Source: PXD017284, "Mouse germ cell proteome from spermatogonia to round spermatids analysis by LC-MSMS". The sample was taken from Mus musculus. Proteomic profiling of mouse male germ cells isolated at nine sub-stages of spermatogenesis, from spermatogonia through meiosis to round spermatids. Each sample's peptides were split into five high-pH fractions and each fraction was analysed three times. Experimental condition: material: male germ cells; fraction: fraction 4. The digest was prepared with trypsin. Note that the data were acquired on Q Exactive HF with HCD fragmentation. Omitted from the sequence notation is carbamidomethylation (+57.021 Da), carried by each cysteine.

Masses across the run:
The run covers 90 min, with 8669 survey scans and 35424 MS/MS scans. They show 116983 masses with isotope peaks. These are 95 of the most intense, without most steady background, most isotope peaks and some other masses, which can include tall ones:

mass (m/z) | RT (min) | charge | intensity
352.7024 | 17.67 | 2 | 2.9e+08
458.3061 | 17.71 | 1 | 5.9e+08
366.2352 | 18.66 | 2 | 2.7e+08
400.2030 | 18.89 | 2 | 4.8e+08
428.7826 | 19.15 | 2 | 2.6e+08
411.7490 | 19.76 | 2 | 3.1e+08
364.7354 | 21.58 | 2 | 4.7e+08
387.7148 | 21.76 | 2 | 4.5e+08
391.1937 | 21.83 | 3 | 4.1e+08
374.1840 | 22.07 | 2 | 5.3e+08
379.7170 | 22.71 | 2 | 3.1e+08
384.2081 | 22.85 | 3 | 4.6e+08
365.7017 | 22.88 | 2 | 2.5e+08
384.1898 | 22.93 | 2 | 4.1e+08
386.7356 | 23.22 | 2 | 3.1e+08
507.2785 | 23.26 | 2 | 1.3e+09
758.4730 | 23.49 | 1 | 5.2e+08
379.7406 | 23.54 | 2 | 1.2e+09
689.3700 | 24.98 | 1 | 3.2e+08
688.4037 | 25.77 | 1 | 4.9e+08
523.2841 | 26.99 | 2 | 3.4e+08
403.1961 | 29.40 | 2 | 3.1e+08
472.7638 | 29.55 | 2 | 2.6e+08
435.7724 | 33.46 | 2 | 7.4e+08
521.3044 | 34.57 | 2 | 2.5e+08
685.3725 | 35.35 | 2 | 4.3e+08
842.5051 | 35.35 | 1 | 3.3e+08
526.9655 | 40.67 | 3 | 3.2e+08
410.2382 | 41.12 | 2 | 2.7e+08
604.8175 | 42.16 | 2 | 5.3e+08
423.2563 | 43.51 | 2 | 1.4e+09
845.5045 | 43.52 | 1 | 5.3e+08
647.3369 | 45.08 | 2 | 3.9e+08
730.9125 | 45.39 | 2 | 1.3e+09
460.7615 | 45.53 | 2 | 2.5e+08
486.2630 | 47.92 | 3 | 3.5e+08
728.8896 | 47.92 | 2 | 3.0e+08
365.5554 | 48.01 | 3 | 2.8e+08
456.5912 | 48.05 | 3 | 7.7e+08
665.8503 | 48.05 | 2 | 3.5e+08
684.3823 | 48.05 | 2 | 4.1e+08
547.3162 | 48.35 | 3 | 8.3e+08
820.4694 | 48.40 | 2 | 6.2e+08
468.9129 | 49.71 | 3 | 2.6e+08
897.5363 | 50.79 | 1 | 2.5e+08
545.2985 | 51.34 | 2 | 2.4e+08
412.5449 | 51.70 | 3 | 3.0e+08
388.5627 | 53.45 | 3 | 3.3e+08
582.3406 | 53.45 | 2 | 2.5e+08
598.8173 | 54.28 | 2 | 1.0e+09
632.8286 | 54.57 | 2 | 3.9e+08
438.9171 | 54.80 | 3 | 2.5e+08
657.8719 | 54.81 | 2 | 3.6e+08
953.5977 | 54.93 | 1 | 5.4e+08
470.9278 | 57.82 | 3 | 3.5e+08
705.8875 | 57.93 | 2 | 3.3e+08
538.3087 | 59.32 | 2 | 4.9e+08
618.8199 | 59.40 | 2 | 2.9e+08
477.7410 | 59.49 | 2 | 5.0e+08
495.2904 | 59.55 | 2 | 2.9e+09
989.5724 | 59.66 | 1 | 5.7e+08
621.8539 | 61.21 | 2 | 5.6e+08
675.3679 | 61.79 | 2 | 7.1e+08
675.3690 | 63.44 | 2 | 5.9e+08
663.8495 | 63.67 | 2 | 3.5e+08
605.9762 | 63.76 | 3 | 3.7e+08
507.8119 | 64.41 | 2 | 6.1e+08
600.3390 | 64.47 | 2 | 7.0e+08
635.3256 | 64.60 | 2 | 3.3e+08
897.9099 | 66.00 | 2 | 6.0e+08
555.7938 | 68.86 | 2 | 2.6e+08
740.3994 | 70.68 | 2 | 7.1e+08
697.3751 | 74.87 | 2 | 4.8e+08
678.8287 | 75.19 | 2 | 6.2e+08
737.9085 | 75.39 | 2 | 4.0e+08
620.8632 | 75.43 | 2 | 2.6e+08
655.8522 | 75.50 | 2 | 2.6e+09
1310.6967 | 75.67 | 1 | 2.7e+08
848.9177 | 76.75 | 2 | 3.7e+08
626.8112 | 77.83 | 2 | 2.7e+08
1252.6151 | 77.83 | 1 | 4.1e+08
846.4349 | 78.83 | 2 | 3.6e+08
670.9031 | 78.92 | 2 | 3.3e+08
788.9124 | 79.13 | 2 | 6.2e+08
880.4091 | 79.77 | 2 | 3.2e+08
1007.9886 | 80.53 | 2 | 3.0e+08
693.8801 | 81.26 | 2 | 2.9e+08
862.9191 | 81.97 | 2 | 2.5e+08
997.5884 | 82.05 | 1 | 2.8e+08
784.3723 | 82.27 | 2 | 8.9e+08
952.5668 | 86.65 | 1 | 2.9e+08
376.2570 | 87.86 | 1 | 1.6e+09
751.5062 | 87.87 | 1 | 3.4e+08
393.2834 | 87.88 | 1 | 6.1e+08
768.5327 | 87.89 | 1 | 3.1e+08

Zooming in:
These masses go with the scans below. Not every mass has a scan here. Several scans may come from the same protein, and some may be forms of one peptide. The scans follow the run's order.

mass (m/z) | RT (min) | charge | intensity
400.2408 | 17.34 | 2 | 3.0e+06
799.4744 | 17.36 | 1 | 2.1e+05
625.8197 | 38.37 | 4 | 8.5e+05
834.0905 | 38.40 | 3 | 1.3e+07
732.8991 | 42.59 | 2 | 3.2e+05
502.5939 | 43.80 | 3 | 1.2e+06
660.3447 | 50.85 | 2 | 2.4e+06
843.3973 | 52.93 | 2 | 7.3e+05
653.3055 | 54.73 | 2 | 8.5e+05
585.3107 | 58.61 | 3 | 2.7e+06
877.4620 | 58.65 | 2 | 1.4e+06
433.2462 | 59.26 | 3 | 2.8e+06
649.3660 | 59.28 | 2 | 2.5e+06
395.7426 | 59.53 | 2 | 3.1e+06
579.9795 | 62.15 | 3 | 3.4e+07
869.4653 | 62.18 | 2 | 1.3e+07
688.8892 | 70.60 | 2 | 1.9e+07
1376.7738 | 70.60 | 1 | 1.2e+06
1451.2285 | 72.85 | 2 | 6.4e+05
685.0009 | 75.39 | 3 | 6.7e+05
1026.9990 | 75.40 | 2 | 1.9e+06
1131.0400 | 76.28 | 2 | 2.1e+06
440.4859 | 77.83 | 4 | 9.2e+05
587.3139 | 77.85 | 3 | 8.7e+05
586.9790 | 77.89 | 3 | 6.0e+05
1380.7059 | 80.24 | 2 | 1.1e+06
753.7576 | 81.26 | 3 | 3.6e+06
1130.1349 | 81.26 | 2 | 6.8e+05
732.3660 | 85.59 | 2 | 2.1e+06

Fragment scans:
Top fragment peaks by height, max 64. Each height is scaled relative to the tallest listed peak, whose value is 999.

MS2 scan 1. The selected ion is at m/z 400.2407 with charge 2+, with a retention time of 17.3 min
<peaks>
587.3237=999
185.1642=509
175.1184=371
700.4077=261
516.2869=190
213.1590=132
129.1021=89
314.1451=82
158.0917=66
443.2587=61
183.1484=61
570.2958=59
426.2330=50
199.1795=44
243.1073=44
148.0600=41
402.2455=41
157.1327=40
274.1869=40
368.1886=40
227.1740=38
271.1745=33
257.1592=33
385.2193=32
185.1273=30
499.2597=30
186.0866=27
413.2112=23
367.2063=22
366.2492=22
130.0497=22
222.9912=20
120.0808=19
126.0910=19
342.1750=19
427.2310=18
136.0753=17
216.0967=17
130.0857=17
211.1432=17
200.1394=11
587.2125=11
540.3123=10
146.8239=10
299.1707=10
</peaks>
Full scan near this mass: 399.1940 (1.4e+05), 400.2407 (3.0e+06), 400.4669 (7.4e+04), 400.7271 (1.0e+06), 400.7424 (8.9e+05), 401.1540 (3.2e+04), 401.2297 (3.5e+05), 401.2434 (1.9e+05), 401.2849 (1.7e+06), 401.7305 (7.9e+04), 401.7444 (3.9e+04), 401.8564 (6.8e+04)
Annotation: y1 at 175.1184, y2 at 274.1869, y3 at 402.2455, y4 at 516.2869, y5 at 587.3237, y6 at 700.4077, b2 at 213.1590, y1-NH3 at 158.0917, y2-NH3 at 257.1592, y3-NH3 at 385.2193, y4-NH3 at 499.2597, y5-NH3 at 570.2958, a2 at 185.1642, internal LA-CO at 157.1327, internal LA at 185.1273, internal AN at 186.0866, internal NQ at 243.1073, internal LAN at 299.1707, internal ANQ at 314.1451, internal NQV at 342.1750, internal ANQV at 413.2112, internal LANQ at 427.2310
Putative IDs:
1. VLANQVR	firm, 99%
Source protein: U6 snRNA phosphodiesterase 1 (Usb1, Q91W78)

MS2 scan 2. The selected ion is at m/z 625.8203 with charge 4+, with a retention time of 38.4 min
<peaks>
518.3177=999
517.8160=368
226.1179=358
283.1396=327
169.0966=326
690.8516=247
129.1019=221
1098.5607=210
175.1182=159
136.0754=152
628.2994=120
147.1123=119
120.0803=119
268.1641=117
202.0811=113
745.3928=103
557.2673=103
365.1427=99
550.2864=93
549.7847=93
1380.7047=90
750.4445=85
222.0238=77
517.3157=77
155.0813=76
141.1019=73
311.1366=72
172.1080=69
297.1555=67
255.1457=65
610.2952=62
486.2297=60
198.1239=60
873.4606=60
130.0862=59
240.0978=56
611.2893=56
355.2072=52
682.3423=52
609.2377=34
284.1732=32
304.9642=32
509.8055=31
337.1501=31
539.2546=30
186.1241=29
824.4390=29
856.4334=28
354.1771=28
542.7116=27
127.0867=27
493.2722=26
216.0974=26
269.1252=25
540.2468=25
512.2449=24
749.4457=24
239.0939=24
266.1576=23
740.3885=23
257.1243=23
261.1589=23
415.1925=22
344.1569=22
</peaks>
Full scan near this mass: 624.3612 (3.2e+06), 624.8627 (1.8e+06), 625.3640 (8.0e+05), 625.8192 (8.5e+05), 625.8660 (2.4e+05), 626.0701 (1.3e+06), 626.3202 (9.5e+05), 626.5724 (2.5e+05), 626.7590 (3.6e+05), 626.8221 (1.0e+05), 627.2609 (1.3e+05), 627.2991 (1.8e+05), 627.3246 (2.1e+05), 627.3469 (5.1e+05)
Annotation: y1 at 147.1123, y2 at 284.1732, y3 at 355.2072, y7 at 745.3928, y8 at 873.4606, y10 at 1098.5607, y10++ at 549.7847, y13 at 1380.7047, y13++ at 690.8516, y14++ at 740.3885, y16++ at 824.4390, b4 at 415.1925, b5 at 486.2297, b6 at 557.2673, b7 at 628.2994, y1-H2O at 129.1019, y1-NH3 at 130.0862, y8-NH3 at 856.4334, y13-NH3++ at 682.3423, b3-H2O at 269.1252, b6-H2O at 539.2546, b6-NH3 at 540.2468, b7-H2O at 610.2952, b7-NH3 at 611.2893, internal PAV at 268.1641, internal PGQ at 283.1396, internal APQ at 297.1555, internal SQQ at 344.1569, internal QPQ at 354.1771, internal PQPAV at 493.2722, imm(F) at 120.0803, y10++ 13C at 550.2864
Putative IDs:
1. ASQQAAAPQPAVPGQPQQGSFVAHK	firm, 99%
Source protein: Zinc finger CCCH domain-containing protein 18 (Zc3h18, Q0P678)

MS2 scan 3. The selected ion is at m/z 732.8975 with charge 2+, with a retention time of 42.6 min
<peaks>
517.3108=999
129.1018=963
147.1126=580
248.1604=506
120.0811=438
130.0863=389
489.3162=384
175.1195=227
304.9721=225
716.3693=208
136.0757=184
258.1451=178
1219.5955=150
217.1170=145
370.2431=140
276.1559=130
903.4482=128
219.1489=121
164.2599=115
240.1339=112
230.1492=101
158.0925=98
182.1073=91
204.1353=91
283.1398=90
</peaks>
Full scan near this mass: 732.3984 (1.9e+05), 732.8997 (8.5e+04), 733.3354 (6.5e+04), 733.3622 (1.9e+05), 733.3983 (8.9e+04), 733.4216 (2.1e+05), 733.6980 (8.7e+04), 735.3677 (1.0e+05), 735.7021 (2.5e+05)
Annotation: none
Putative IDs: not identified

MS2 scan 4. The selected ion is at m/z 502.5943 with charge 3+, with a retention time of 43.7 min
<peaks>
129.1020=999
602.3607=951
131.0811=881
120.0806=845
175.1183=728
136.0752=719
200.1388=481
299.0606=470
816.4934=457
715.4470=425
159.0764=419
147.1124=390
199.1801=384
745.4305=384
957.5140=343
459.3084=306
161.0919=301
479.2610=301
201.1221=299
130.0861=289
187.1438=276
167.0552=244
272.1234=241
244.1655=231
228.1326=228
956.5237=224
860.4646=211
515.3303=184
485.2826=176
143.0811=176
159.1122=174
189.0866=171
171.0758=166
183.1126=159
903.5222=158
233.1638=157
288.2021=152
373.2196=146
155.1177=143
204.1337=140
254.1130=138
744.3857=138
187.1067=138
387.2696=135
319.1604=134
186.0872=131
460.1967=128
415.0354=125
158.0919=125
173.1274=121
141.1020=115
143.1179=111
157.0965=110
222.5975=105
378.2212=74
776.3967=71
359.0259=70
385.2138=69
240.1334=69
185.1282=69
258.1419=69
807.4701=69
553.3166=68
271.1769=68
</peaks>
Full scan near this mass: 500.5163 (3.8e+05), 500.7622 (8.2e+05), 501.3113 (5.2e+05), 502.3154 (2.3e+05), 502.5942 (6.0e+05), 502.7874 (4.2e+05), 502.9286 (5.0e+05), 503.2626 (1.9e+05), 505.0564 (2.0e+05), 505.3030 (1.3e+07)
Annotation: y1 at 147.1124, y2 at 244.1655, y6 at 745.4305, y6++ at 373.2196, y7 at 860.4646, y8 at 957.5140, y8++ at 479.2610, b2 at 159.0764, y1-H2O at 129.1020, y1-NH3 at 130.0861, a2 at 131.0811, imm(F) at 120.0806, imm(Y) at 136.0752
Putative IDs:
1. SANIYPN[Deamidated]FRPTPK	firm, 99%
Source protein: NADH dehydrogenase [ubiquinone] 1 beta subcomplex subunit 4 (Ndufb4, Q9CQC7)

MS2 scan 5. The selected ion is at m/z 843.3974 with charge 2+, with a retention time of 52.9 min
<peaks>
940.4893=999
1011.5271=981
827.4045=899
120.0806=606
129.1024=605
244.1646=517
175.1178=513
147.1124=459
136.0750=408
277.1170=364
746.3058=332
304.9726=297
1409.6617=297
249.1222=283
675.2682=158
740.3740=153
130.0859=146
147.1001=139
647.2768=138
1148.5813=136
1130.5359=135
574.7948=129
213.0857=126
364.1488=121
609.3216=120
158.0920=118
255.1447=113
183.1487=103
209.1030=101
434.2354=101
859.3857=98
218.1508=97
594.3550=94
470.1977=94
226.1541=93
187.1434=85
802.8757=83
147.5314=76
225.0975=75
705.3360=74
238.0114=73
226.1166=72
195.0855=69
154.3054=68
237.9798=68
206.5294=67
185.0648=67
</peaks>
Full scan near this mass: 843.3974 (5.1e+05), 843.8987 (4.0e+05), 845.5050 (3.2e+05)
Annotation: y1 at 175.1178, y6 at 740.3740, y7 at 827.4045, y8 at 940.4893, y9 at 1011.5271, y10 at 1148.5813, y10++ at 574.7948, y13 at 1409.6617, y13++ at 705.3360, b2 at 277.1170, b3 at 364.1488, b6 at 675.2682, b7 at 746.3058, b8 at 859.3857, y1-NH3 at 158.0920, y3-NH3 at 434.2354, a2 at 249.1222, a6 at 647.2768, internal HA at 209.1030, internal SH at 225.0975, imm(F) at 120.0806, imm(Y) at 136.0750
Putative IDs:
1. FESSSHAISMSAYLR	firm, 99%
Source protein: Exocyst complex component 4 (Exoc4, O35382)

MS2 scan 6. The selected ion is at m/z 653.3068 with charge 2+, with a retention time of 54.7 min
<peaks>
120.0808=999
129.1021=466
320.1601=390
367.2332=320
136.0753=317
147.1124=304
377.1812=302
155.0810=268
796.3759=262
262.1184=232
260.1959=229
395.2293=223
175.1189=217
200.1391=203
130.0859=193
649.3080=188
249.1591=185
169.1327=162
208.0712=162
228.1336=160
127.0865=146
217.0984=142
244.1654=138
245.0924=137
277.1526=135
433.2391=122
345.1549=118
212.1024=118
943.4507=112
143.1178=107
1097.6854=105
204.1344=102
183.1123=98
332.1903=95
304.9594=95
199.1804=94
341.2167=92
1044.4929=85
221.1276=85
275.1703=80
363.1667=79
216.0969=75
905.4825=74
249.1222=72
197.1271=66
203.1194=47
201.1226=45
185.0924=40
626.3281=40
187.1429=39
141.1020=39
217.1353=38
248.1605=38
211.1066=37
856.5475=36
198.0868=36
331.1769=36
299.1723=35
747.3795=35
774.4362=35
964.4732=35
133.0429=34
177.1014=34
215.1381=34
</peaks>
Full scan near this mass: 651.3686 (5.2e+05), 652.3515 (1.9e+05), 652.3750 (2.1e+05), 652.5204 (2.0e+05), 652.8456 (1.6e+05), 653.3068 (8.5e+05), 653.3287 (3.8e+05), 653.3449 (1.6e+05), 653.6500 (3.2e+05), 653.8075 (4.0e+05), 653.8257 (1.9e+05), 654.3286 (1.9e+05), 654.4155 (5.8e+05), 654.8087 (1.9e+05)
Annotation: y1 at 147.1124, y2 at 204.1344, y3 at 275.1703, y4 at 332.1903, y5 at 433.2391, y7 at 649.3080, y8 at 796.3759, y9 at 943.4507, y10 at 1044.4929, b2 at 262.1184, b3 at 363.1667, y1-H2O at 129.1021, y1-NH3 at 130.0859, b2-NH3 at 245.0924, b3-H2O at 345.1549, imm(F) at 120.0808
Putative IDs:
1. FNTFFSETGAGK	firm, 99%
Source protein: Tubulin alpha-3 chain (Tuba3a, P05214) (or a close relative)

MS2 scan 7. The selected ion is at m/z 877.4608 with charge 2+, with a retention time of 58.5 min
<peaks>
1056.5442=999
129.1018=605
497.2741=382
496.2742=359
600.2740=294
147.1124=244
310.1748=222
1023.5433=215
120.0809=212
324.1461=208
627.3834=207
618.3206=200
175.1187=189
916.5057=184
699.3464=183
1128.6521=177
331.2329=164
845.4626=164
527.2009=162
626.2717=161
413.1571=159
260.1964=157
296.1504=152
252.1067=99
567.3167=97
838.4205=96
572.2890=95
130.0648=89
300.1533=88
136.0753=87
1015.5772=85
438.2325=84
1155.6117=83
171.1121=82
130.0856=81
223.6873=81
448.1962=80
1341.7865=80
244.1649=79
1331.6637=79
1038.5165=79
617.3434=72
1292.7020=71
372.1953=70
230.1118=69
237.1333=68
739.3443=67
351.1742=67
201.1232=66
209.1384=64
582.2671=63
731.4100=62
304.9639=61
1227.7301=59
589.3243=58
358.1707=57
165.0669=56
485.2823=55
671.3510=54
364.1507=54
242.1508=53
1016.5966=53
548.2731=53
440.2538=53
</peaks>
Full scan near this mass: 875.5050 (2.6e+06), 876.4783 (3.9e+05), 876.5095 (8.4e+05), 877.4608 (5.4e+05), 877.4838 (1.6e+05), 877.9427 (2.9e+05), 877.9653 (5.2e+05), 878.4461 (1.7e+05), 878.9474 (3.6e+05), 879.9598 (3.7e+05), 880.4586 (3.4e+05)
Annotation: y1 at 147.1124, y2 at 260.1964, y7 at 845.4626, y8 at 916.5057, y9 at 1015.5772, y10 at 1128.6521, y11 at 1227.7301, y12 at 1341.7865, b3 at 413.1571, b4 at 527.2009, b5 at 626.2717, b6 at 739.3443, b7 at 838.4205, b9 at 1038.5165, y1-H2O at 129.1018, y1-NH3 at 130.0856, y13-NH3++ at 731.4100, internal VAE at 300.1533, internal HNV at 351.1742, internal TQQ at 358.1707
Putative IDs:
1. M[Oxidation]QHNVLVAEVTQQLK	firm, 99%
Source protein: Cullin-3 (Cul3, Q9JLV5)

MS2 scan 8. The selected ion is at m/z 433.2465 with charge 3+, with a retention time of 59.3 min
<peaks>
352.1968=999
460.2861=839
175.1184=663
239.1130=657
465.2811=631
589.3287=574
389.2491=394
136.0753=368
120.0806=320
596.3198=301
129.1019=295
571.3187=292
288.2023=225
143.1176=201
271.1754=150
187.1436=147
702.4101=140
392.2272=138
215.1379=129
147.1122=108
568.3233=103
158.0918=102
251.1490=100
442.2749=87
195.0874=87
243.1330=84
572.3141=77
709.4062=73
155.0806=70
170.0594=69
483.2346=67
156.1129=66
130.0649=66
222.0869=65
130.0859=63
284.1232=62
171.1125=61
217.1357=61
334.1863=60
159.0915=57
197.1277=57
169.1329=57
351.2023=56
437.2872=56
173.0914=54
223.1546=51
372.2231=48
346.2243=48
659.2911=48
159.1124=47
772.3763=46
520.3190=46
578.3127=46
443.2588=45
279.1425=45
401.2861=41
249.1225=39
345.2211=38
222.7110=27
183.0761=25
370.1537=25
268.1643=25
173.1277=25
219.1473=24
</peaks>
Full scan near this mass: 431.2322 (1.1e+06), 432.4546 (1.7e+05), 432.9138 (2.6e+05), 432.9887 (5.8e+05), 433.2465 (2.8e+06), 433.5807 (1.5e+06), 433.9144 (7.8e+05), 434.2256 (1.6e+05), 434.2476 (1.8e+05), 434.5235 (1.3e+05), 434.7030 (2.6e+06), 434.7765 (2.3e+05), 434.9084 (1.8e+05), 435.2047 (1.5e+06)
Annotation: y1 at 175.1184, y2 at 288.2023, y3 at 389.2491, y4 at 460.2861, y5 at 589.3287, y6 at 702.4101, b2 at 239.1130, b3 at 352.1968, b4 at 465.2811, b5 at 596.3198, b6 at 709.4062, y1-NH3 at 158.0918, y2-NH3 at 271.1754, y3-NH3 at 372.2231, y4-H2O at 442.2749, y4-NH3 at 443.2588, y5-H2O at 571.3187, b3-H2O at 334.1863, b5-H2O at 578.3127, a4 at 437.2872, a5 at 568.3233, internal AT-H2O at 155.0806, internal AT at 173.0914, internal TI-CO at 187.1436, internal TI-H2O at 197.1277, internal TI at 215.1379, internal HL-CO at 223.1546, internal LE at 243.1330, internal HL at 251.1490
Putative IDs:
1. THLLMLEATIR	firm, 99%
Source protein: Steroid 17-alpha-hydroxylase/17,20 lyase (Cyp17a1, P27786)

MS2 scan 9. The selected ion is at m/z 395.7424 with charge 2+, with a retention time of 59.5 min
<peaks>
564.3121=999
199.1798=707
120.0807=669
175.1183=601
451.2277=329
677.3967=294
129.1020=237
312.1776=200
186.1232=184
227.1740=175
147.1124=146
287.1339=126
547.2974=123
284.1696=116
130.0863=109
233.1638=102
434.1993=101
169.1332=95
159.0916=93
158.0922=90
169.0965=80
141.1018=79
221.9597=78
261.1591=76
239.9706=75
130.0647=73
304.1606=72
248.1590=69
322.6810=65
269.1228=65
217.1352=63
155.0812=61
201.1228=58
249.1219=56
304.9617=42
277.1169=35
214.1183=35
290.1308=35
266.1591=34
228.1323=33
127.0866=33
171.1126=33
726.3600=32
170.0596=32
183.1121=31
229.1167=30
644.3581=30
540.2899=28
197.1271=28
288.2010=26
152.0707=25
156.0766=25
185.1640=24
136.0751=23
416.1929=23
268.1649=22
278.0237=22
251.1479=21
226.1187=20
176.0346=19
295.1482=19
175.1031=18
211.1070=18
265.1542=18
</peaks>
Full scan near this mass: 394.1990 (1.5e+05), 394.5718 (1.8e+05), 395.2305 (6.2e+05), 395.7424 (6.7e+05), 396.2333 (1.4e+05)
Annotation: none
Putative IDs: unassigned

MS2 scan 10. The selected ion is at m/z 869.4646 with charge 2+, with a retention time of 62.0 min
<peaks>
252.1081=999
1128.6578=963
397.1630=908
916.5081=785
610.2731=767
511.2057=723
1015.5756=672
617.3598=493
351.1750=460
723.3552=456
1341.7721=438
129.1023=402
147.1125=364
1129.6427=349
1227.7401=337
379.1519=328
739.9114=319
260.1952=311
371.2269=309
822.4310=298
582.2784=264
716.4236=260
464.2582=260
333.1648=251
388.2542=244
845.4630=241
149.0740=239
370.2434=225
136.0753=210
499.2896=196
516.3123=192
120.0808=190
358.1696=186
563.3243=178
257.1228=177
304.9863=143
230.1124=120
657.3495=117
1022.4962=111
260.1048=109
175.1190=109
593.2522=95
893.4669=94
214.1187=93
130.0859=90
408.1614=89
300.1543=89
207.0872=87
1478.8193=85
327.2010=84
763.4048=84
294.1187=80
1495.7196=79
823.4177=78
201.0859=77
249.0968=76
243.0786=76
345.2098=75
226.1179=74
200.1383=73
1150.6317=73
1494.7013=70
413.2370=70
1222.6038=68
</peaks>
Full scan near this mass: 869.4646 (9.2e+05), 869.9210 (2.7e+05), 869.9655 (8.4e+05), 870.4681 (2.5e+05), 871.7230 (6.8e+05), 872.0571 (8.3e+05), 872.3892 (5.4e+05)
Against scan 7, this peptide measures about 15.99 Da lighter. Recurring here: that scan's y1, y2, y7, y8, y9, y10, y11 and y12. Moved by the same mass: scan 7's b3 to 397.1630, b4 to 511.2057, b5 to 610.2731, b6 to 723.3552, b7 to 822.4310.
Annotation: y1 at 147.1125, y2 at 260.1952, y3 at 388.2542, y4 at 516.3123, y5 at 617.3598, y6 at 716.4236, y7 at 845.4630, y8 at 916.5081, y9 at 1015.5756, y10 at 1128.6578, y11 at 1227.7401, y12 at 1341.7721, y13 at 1478.8193, y13++ at 739.9114, b2 at 260.1048, b3 at 397.1630, b4 at 511.2057, b5 at 610.2731, b6 at 723.3552, b7 at 822.4310, b8 at 893.4669, b9 at 1022.4962, b11 at 1222.6038, y1-H2O at 129.1023, y1-NH3 at 130.0859, y3-H2O at 370.2434, y3-NH3 at 371.2269, y4-NH3 at 499.2896, b2-NH3 at 243.0786, b3-H2O at 379.1519, b5-NH3 at 593.2522, a5 at 582.2784, internal AE at 201.0859, internal NV at 214.1187, internal TQ at 230.1124, internal HN at 252.1081, internal QQ at 257.1228, internal VAE at 300.1543, internal NVL at 327.2010, internal HNV at 351.1750, internal TQQ at 358.1696, internal LVAE at 413.2370, internal HNVL at 464.2582
Putative IDs:
1. MQHNVLVAEVTQQLK	firm, 99%
Source protein: Cullin-3 (Cul3, Q9JLV5)

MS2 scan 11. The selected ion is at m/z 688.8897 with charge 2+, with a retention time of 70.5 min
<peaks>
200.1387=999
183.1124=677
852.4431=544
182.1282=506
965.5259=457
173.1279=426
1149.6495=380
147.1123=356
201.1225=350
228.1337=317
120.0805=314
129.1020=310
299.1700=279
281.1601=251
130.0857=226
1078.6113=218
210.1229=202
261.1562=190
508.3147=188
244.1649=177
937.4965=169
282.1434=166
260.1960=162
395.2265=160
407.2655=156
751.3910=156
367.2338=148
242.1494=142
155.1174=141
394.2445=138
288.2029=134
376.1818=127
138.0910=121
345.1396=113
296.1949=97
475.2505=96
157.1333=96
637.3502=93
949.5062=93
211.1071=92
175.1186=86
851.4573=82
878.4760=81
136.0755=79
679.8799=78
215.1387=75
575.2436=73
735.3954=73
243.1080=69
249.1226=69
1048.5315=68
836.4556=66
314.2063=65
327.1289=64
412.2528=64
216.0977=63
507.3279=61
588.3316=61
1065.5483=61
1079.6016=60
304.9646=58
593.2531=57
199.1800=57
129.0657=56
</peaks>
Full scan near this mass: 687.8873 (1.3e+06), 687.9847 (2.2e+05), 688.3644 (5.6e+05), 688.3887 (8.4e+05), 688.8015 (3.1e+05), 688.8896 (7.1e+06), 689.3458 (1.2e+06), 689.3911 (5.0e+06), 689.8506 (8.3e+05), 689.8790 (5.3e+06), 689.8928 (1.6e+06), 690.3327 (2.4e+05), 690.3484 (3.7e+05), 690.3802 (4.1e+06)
Annotation: y1 at 147.1123, y2 at 260.1960, y3 at 407.2655, y4 at 508.3147, y5 at 637.3502, y6 at 751.3910, y7 at 852.4431, y8 at 965.5259, y9 at 1078.6113, y10 at 1149.6495, b2 at 228.1337, b3 at 299.1700, b4 at 412.2528, y1-H2O at 129.1020, y1-NH3 at 130.0857, b2-H2O at 210.1229, b2-NH3 at 211.1071, b3-H2O at 281.1601, b3-NH3 at 282.1434, b4-H2O at 394.2445, b4-NH3 at 395.2265, b5-H2O at 507.3279, b8-H2O at 851.4573, a2 at 200.1387, prec-H2O++ at 679.8799, internal LT at 215.1387, internal TN at 216.0977, internal TF at 249.1226, internal TNE-H2O at 327.1289, internal TNE at 345.1396, imm(F) at 120.0805
Putative IDs:
1. QVALLTNETFLK	firm, 99%
Source protein: Origin recognition complex subunit 3 (Orc3, Q9JK30)

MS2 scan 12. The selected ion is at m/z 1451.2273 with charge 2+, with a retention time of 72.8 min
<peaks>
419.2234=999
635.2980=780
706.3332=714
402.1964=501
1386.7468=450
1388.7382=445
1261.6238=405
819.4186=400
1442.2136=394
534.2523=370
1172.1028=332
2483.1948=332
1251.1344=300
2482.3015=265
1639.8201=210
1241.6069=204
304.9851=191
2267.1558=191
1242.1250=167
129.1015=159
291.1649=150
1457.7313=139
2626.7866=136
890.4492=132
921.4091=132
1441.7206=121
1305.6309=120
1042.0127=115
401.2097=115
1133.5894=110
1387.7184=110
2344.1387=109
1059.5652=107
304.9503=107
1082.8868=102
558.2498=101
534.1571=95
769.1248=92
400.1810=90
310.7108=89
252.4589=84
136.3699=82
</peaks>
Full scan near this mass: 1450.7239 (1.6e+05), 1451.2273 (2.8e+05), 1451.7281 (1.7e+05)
Annotation: y3 at 291.1649, y4 at 419.2234, y5 at 534.2523, y6 at 635.2980, y7 at 706.3332, y8 at 819.4186, y9 at 890.4492, y16 at 1639.8201, y22++ at 1172.1028, y24++ at 1251.1344, b4 at 400.1810, b6 at 558.2498, b9 at 921.4091, b12 at 1261.6238, b22++ at 1133.5894, b24++ at 1241.6069, b25++ at 1305.6309, y1-H2O at 129.1015, y4-H2O at 401.2097, y4-NH3 at 402.1964, y24-H2O++ at 1242.1250, prec-H2O++ at 1441.7206, prec-NH3++ at 1442.2136
Putative IDs:
1. VANDSAPEHALRPGFLSTFALATDQGSK selected as M+1	good, 90%
Source protein: Ragulator complex protein LAMTOR3 (Lamtor3, O88653)

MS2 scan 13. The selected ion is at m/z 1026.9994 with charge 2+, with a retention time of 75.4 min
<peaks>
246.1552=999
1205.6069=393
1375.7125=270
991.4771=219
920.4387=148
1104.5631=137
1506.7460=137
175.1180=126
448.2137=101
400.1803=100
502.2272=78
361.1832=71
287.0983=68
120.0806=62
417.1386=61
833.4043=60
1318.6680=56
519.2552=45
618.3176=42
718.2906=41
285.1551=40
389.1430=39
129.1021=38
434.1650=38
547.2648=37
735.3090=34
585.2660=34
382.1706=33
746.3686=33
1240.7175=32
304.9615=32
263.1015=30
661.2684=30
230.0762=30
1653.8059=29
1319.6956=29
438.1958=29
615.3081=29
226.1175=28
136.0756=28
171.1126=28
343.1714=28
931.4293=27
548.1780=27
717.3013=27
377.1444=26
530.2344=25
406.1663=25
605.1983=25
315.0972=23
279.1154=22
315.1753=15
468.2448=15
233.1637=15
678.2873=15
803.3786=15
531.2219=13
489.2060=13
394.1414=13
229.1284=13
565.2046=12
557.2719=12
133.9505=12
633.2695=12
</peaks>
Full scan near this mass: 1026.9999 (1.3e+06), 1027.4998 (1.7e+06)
Annotation: y1 at 175.1180, y2 at 246.1552, y3 at 361.1832, y4 at 448.2137, y6 at 618.3176, y7 at 746.3686, y8 at 833.4043, y9 at 920.4387, y10 at 991.4771, y11 at 1104.5631, y12 at 1205.6069, y14 at 1375.7125, y16 at 1653.8059, b2 at 171.1126, b3 at 285.1551, b4 at 400.1803, b6 at 678.2873, b7 at 735.3090, y2-NH3 at 229.1284, y3-H2O at 343.1714, b4-H2O at 382.1706, b6-NH3 at 661.2684, b7-H2O at 717.3013, b7-NH3 at 718.2906, b9-H2O at 931.4293, internal ND at 230.0762, internal DF at 263.1015, internal FM at 279.1154, internal GND at 287.0983, internal NDF at 377.1444, internal DFM at 394.1414, internal GNDF at 434.1650, imm(F) at 120.0806
Putative IDs:
1. LGNDFMGITLASSQAVSN[Deamidated]AR	firm, 98%
Source protein: Glyoxalase domain-containing protein 4 (Glod4, Q9CPV4)

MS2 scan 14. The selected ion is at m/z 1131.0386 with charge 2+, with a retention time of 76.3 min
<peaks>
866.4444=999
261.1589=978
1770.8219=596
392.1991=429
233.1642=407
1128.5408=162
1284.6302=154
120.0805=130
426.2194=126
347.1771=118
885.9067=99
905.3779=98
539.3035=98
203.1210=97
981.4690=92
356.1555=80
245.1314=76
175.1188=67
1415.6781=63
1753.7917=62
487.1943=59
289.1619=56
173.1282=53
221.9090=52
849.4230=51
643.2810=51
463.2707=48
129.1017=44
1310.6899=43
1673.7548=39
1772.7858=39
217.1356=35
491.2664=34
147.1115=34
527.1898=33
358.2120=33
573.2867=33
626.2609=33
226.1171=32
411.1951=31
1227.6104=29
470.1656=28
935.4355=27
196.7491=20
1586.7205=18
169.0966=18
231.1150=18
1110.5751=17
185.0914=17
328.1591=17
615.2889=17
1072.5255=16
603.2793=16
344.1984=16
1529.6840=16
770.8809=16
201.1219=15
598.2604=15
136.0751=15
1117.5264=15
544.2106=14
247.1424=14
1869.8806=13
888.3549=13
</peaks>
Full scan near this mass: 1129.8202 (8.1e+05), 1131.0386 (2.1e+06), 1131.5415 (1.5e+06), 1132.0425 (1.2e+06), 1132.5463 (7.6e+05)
Annotation: y1 at 175.1188, y2 at 289.1619, y3 at 426.2194, y4 at 539.3035, y7 at 866.4444, y8 at 981.4690, y9 at 1128.5408, y10 at 1227.6104, y11 at 1284.6302, y12 at 1415.6781, y14 at 1586.7205, y15 at 1673.7548, y16 at 1770.8219, y16++ at 885.9067, y17 at 1869.8806, y17++ at 935.4355, b2 at 261.1589, b3 at 392.1991, b4 at 491.2664, y7-NH3 at 849.4230, y16-NH3 at 1753.7917, a2 at 233.1642, a4 at 463.2707, internal PS at 185.0914, internal MV-CO at 203.1210, internal IM-CO at 217.1356, internal MV at 231.1150, internal IM at 245.1314, internal VF at 247.1424, internal IMV at 344.1984, internal PSGN at 356.1555, internal PSGNM at 487.1943, imm(F) at 120.0805
Putative IDs:
1. FIMVPSGNMGVFDPTEIHNR	firm, 99%
Source protein: Protein cornichon homolog 4 (Cnih4, Q9CX13)

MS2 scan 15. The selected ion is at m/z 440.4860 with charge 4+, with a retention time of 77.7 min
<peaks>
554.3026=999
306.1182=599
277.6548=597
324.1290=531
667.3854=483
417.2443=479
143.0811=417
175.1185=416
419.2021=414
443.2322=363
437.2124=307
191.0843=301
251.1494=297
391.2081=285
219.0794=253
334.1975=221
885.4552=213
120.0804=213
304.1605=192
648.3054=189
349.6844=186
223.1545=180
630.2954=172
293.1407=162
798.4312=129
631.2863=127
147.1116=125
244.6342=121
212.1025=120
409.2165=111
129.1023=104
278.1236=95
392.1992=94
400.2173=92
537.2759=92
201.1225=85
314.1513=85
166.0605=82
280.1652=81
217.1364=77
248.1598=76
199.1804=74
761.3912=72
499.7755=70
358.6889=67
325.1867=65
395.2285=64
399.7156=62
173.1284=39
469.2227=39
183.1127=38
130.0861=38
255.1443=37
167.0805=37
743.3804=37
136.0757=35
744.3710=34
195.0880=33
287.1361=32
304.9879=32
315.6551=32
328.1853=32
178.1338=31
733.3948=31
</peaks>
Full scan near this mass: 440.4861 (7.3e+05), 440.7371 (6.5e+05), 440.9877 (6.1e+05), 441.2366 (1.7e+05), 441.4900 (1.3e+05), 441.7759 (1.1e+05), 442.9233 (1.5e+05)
Annotation: y1 at 175.1185, y2 at 304.1605, y3 at 417.2443, y4 at 554.3026, y4++ at 277.6548, y5 at 667.3854, y5++ at 334.1975, y6 at 798.4312, y6++ at 399.7156, y7 at 885.4552, y7++ at 443.2322, y8++ at 499.7755, b3 at 324.1290, b4 at 437.2124, b6 at 648.3054, b7 at 761.3912, y2-NH3 at 287.1361, y3-NH3 at 400.2173, y4-NH3 at 537.2759, b3-H2O at 306.1182, b4-H2O at 419.2021, b6-H2O at 630.2954, b6-NH3 at 631.2863, b6-H2O++ at 315.6551, b7-H2O at 743.3804, b7-NH3 at 744.3710, a4 at 409.2165, a7 at 733.3948, internal LS-CO at 173.1284, internal LS-H2O at 183.1127, internal SM-CO at 191.0843, internal GH at 195.0880, internal LS at 201.1225, internal PN at 212.1025, internal SM at 219.0794, internal HL-CO at 223.1545, internal HL at 251.1494, internal LPN at 325.1867, internal SMIH at 469.2227
Putative IDs:
1. EGHLPNLLSMIHIER	firm, 99%
Source protein: Y+L amino acid transporter 2 (Slc7a6, Q8BGK6)

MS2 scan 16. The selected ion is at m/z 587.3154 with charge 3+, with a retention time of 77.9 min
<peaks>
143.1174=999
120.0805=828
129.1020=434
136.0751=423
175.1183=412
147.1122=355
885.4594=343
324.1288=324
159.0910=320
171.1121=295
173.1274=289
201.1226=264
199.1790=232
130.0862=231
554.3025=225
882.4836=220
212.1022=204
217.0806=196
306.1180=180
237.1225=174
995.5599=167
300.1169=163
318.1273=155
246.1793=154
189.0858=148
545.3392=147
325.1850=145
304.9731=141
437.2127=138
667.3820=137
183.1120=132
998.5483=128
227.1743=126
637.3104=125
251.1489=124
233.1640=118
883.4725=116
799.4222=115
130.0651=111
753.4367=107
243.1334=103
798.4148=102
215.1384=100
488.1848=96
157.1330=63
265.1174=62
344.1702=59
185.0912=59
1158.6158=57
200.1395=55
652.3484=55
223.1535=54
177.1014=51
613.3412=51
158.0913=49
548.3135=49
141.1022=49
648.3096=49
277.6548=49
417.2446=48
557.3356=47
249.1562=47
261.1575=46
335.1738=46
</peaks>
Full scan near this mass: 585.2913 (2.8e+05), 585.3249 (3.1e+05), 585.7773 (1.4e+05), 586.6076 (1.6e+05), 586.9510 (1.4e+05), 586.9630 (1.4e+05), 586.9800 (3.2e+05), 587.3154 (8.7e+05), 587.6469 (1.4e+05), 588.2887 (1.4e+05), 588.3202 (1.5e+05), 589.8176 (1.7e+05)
Annotation: y1 at 175.1183, y3 at 417.2446, y4 at 554.3025, y4++ at 277.6548, y5 at 667.3820, y7 at 885.4594, y8 at 998.5483, y10++ at 613.3412, b3 at 324.1288, b4 at 437.2127, b6 at 648.3096, y1-NH3 at 158.0913, b3-H2O at 306.1180, internal LPN at 325.1850
Putative IDs:
1. EGHLPNLLSMIHIER selected as M+1	firm, 99%
Source protein: Y+L amino acid transporter 2 (Slc7a6, Q8BGK6)

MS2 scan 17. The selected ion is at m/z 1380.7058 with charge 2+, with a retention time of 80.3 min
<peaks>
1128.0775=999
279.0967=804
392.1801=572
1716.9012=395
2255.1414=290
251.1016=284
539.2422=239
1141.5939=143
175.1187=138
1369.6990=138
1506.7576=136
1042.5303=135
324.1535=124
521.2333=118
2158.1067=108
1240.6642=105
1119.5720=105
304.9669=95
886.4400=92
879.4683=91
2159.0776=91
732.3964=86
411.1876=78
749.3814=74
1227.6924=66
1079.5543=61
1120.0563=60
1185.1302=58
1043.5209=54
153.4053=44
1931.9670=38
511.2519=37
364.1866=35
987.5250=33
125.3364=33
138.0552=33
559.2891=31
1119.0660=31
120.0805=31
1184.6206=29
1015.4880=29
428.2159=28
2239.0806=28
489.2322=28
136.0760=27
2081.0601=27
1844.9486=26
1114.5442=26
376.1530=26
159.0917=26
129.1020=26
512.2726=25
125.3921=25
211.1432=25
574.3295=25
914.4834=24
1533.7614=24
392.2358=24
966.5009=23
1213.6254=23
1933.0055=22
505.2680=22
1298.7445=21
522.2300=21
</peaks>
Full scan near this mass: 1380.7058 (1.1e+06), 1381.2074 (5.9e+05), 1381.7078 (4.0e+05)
Annotation: y1 at 175.1187, y5 at 574.3295, y7 at 732.3964, y8 at 879.4683, y9 at 1042.5303, y10 at 1141.5939, y11 at 1240.6642, y12 at 1369.6990, y13 at 1506.7576, y15 at 1716.9012, y16 at 1844.9486, y17 at 1931.9670, y17++ at 966.5009, y19 at 2158.1067, y19++ at 1079.5543, y20 at 2255.1414, y20++ at 1128.0775, y21++ at 1184.6206, b2 at 279.0967, b3 at 392.1801, b4 at 505.2680, b9 at 1043.5209, y16-NH3++ at 914.4834, y20-H2O++ at 1119.0660, y20-NH3++ at 1119.5720, b20-H2O at 2239.0806, b20-H2O++ at 1120.0563, a2 at 251.1016, a3 at 364.1866, internal LP at 211.1432, internal PPE at 324.1535, internal PPES at 411.1876, internal PPESQ at 539.2422, imm(F) at 120.0805, imm(Y) at 136.0760, y21++ 13C at 1185.1302
Putative IDs:
1. DYLLPPESQPLHEVVYFSAANTLR selected as M+1	firm, 99%
Source protein: Origin recognition complex subunit 3 (Orc3, Q9JK30)

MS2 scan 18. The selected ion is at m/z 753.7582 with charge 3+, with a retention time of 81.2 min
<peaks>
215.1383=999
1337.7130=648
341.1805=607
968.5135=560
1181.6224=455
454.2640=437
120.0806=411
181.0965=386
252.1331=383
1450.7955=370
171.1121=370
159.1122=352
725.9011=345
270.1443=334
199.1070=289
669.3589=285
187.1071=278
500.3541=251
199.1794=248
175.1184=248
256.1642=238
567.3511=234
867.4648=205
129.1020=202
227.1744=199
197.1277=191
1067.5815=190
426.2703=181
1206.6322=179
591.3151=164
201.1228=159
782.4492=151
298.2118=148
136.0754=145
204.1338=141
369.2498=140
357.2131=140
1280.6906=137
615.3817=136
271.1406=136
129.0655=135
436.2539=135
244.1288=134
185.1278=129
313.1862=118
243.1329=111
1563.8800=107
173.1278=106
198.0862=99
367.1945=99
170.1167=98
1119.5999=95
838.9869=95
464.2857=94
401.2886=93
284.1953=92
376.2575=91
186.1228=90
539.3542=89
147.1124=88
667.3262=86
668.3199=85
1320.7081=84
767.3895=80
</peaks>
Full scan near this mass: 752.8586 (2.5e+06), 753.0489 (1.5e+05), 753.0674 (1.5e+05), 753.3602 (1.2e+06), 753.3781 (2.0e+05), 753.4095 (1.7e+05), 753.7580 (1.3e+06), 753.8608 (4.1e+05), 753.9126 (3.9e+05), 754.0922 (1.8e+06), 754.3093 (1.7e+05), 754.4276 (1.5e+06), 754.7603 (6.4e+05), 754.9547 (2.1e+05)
Annotation: y1 at 175.1184, y3 at 401.2886, y4 at 500.3541, y5 at 615.3817, y7 at 867.4648, y8 at 968.5135, y9 at 1067.5815, y10 at 1181.6224, y10++ at 591.3151, y11 at 1280.6906, y12 at 1337.7130, y12++ at 669.3589, y13 at 1450.7955, y13++ at 725.9011, y14 at 1563.8800, y14++ at 782.4492, y15++ at 838.9869, b2 at 243.1329, a2 at 215.1383, internal TAA at 244.1288, internal PTA-H2O at 252.1331, internal AAL at 256.1642, internal PTA at 270.1443, internal GVN at 271.1406, internal ILG at 284.1953, internal ALI at 298.2118, internal VNV at 313.1862, internal PTAA at 341.1805, internal TAAL at 357.2131, internal AALI at 369.2498, internal PTAAL at 454.2640, internal PTAALI at 567.3511
Putative IDs:
1. EIPTAALILGVNVTDHDVILR	firm, 99%
Source protein: Origin recognition complex subunit 3 (Orc3, Q9JK30)

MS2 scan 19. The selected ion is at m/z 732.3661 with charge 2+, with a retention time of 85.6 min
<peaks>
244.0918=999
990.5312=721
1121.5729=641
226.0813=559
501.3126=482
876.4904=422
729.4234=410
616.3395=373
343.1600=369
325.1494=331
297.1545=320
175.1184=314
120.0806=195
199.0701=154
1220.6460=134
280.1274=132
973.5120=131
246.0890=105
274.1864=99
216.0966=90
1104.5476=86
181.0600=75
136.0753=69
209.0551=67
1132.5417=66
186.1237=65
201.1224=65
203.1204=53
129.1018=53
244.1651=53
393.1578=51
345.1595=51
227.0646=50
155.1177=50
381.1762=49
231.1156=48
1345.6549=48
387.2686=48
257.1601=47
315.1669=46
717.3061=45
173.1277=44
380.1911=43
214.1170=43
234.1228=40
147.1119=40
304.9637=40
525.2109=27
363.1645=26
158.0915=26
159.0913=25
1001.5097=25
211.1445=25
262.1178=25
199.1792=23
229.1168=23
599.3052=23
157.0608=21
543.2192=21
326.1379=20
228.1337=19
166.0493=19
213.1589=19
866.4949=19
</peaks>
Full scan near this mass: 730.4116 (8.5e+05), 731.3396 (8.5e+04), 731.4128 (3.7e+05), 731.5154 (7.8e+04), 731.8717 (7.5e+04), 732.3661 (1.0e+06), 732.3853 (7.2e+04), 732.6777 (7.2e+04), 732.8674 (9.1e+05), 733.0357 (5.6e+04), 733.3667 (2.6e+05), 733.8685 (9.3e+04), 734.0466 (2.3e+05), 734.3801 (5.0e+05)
Annotation: y1 at 175.1184, y2 at 274.1864, y3 at 387.2686, y4 at 501.3126, y5 at 616.3395, y6 at 729.4234, y7 at 876.4904, y8 at 990.5312, y9 at 1121.5729, y10 at 1220.6460, b2 at 244.0918, b3 at 343.1600, y1-NH3 at 158.0915, y2-NH3 at 257.1601, y8-NH3 at 973.5120, y9-NH3 at 1104.5476, b2-H2O at 226.0813, b2-NH3 at 227.0646, b3-H2O at 325.1494, b6-H2O at 717.3061, a2 at 216.0966, a3 at 315.1669, internal NV-CO at 186.1237, internal ID-CO at 201.1224, internal VM-CO at 203.1204, internal LV at 213.1589, internal NV at 214.1170, internal NL at 228.1337, internal ID at 229.1168, internal VM at 231.1156, internal NF-CO at 234.1228, internal MN at 246.0890, internal NF at 262.1178, internal NVM at 345.1595, internal MNF at 393.1578, imm(F) at 120.0806
Putative IDs:
1. ENVMNFIDNLVR	firm, 99%
Source protein: Origin recognition complex subunit 3 (Orc3, Q9JK30)

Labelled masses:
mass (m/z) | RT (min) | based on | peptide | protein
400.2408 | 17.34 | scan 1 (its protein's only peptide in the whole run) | VLANQVR | Usb1 (rests on one peptide)
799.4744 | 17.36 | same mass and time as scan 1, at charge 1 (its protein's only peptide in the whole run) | VLANQVR | Usb1 (rests on one peptide)
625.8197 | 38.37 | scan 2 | ASQQAAAPQPAVPGQPQQGSFVAHK | Zc3h18
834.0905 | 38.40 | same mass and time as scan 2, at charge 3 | ASQQAAAPQPAVPGQPQQGSFVAHK | Zc3h18
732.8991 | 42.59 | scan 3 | unassigned | -
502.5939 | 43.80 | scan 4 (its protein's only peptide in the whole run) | SANIYPN[Deamidated]FRPTPK | Ndufb4 (rests on one peptide)
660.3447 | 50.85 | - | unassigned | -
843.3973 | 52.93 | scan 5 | FESSSHAISMSAYLR | Exoc4
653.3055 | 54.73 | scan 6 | FNTFFSETGAGK | Tuba3a (or a close relative)
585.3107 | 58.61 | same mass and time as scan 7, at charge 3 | M[Oxidation]QHNVLVAEVTQQLK | Cul3
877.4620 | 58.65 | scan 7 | M[Oxidation]QHNVLVAEVTQQLK | Cul3
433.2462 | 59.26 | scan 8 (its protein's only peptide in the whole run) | THLLMLEATIR | Cyp17a1 (rests on one peptide)
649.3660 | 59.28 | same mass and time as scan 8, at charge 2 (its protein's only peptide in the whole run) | THLLMLEATIR | Cyp17a1 (rests on one peptide)
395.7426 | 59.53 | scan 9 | unassigned | -
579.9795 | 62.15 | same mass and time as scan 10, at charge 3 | MQHNVLVAEVTQQLK | Cul3
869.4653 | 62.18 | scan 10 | MQHNVLVAEVTQQLK | Cul3
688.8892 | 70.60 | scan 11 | QVALLTNETFLK | Orc3
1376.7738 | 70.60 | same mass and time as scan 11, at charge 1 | QVALLTNETFLK | Orc3
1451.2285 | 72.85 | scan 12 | VANDSAPEHALRPGFLSTFALATDQGSK selected as M+1 | Lamtor3
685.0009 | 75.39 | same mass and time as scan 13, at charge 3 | LGNDFMGITLASSQAVSN[Deamidated]AR | Glod4
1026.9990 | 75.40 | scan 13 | LGNDFMGITLASSQAVSN[Deamidated]AR | Glod4
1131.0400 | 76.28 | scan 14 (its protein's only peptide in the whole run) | FIMVPSGNMGVFDPTEIHNR | Cnih4 (rests on one peptide)
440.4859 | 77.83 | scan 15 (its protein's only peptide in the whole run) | EGHLPNLLSMIHIER | Slc7a6 (rests on one peptide)
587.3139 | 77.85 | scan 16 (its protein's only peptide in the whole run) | EGHLPNLLSMIHIER selected as M+1 | Slc7a6 (rests on one peptide)
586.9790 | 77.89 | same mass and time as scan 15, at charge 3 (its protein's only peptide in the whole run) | EGHLPNLLSMIHIER | Slc7a6 (rests on one peptide)
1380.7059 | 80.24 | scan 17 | DYLLPPESQPLHEVVYFSAANTLR selected as M+1 | Orc3
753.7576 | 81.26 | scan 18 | EIPTAALILGVNVTDHDVILR | Orc3
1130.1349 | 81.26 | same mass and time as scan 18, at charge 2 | EIPTAALILGVNVTDHDVILR | Orc3
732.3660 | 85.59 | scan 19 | ENVMNFIDNLVR | Orc3

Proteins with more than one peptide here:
- Scans 11, 17, 18 and 19: 4 peptides of Origin recognition complex subunit 3 (Orc3, Q9JK30). These scans cover residues 106-126, 390-401 and 560-595 of its 715 residues.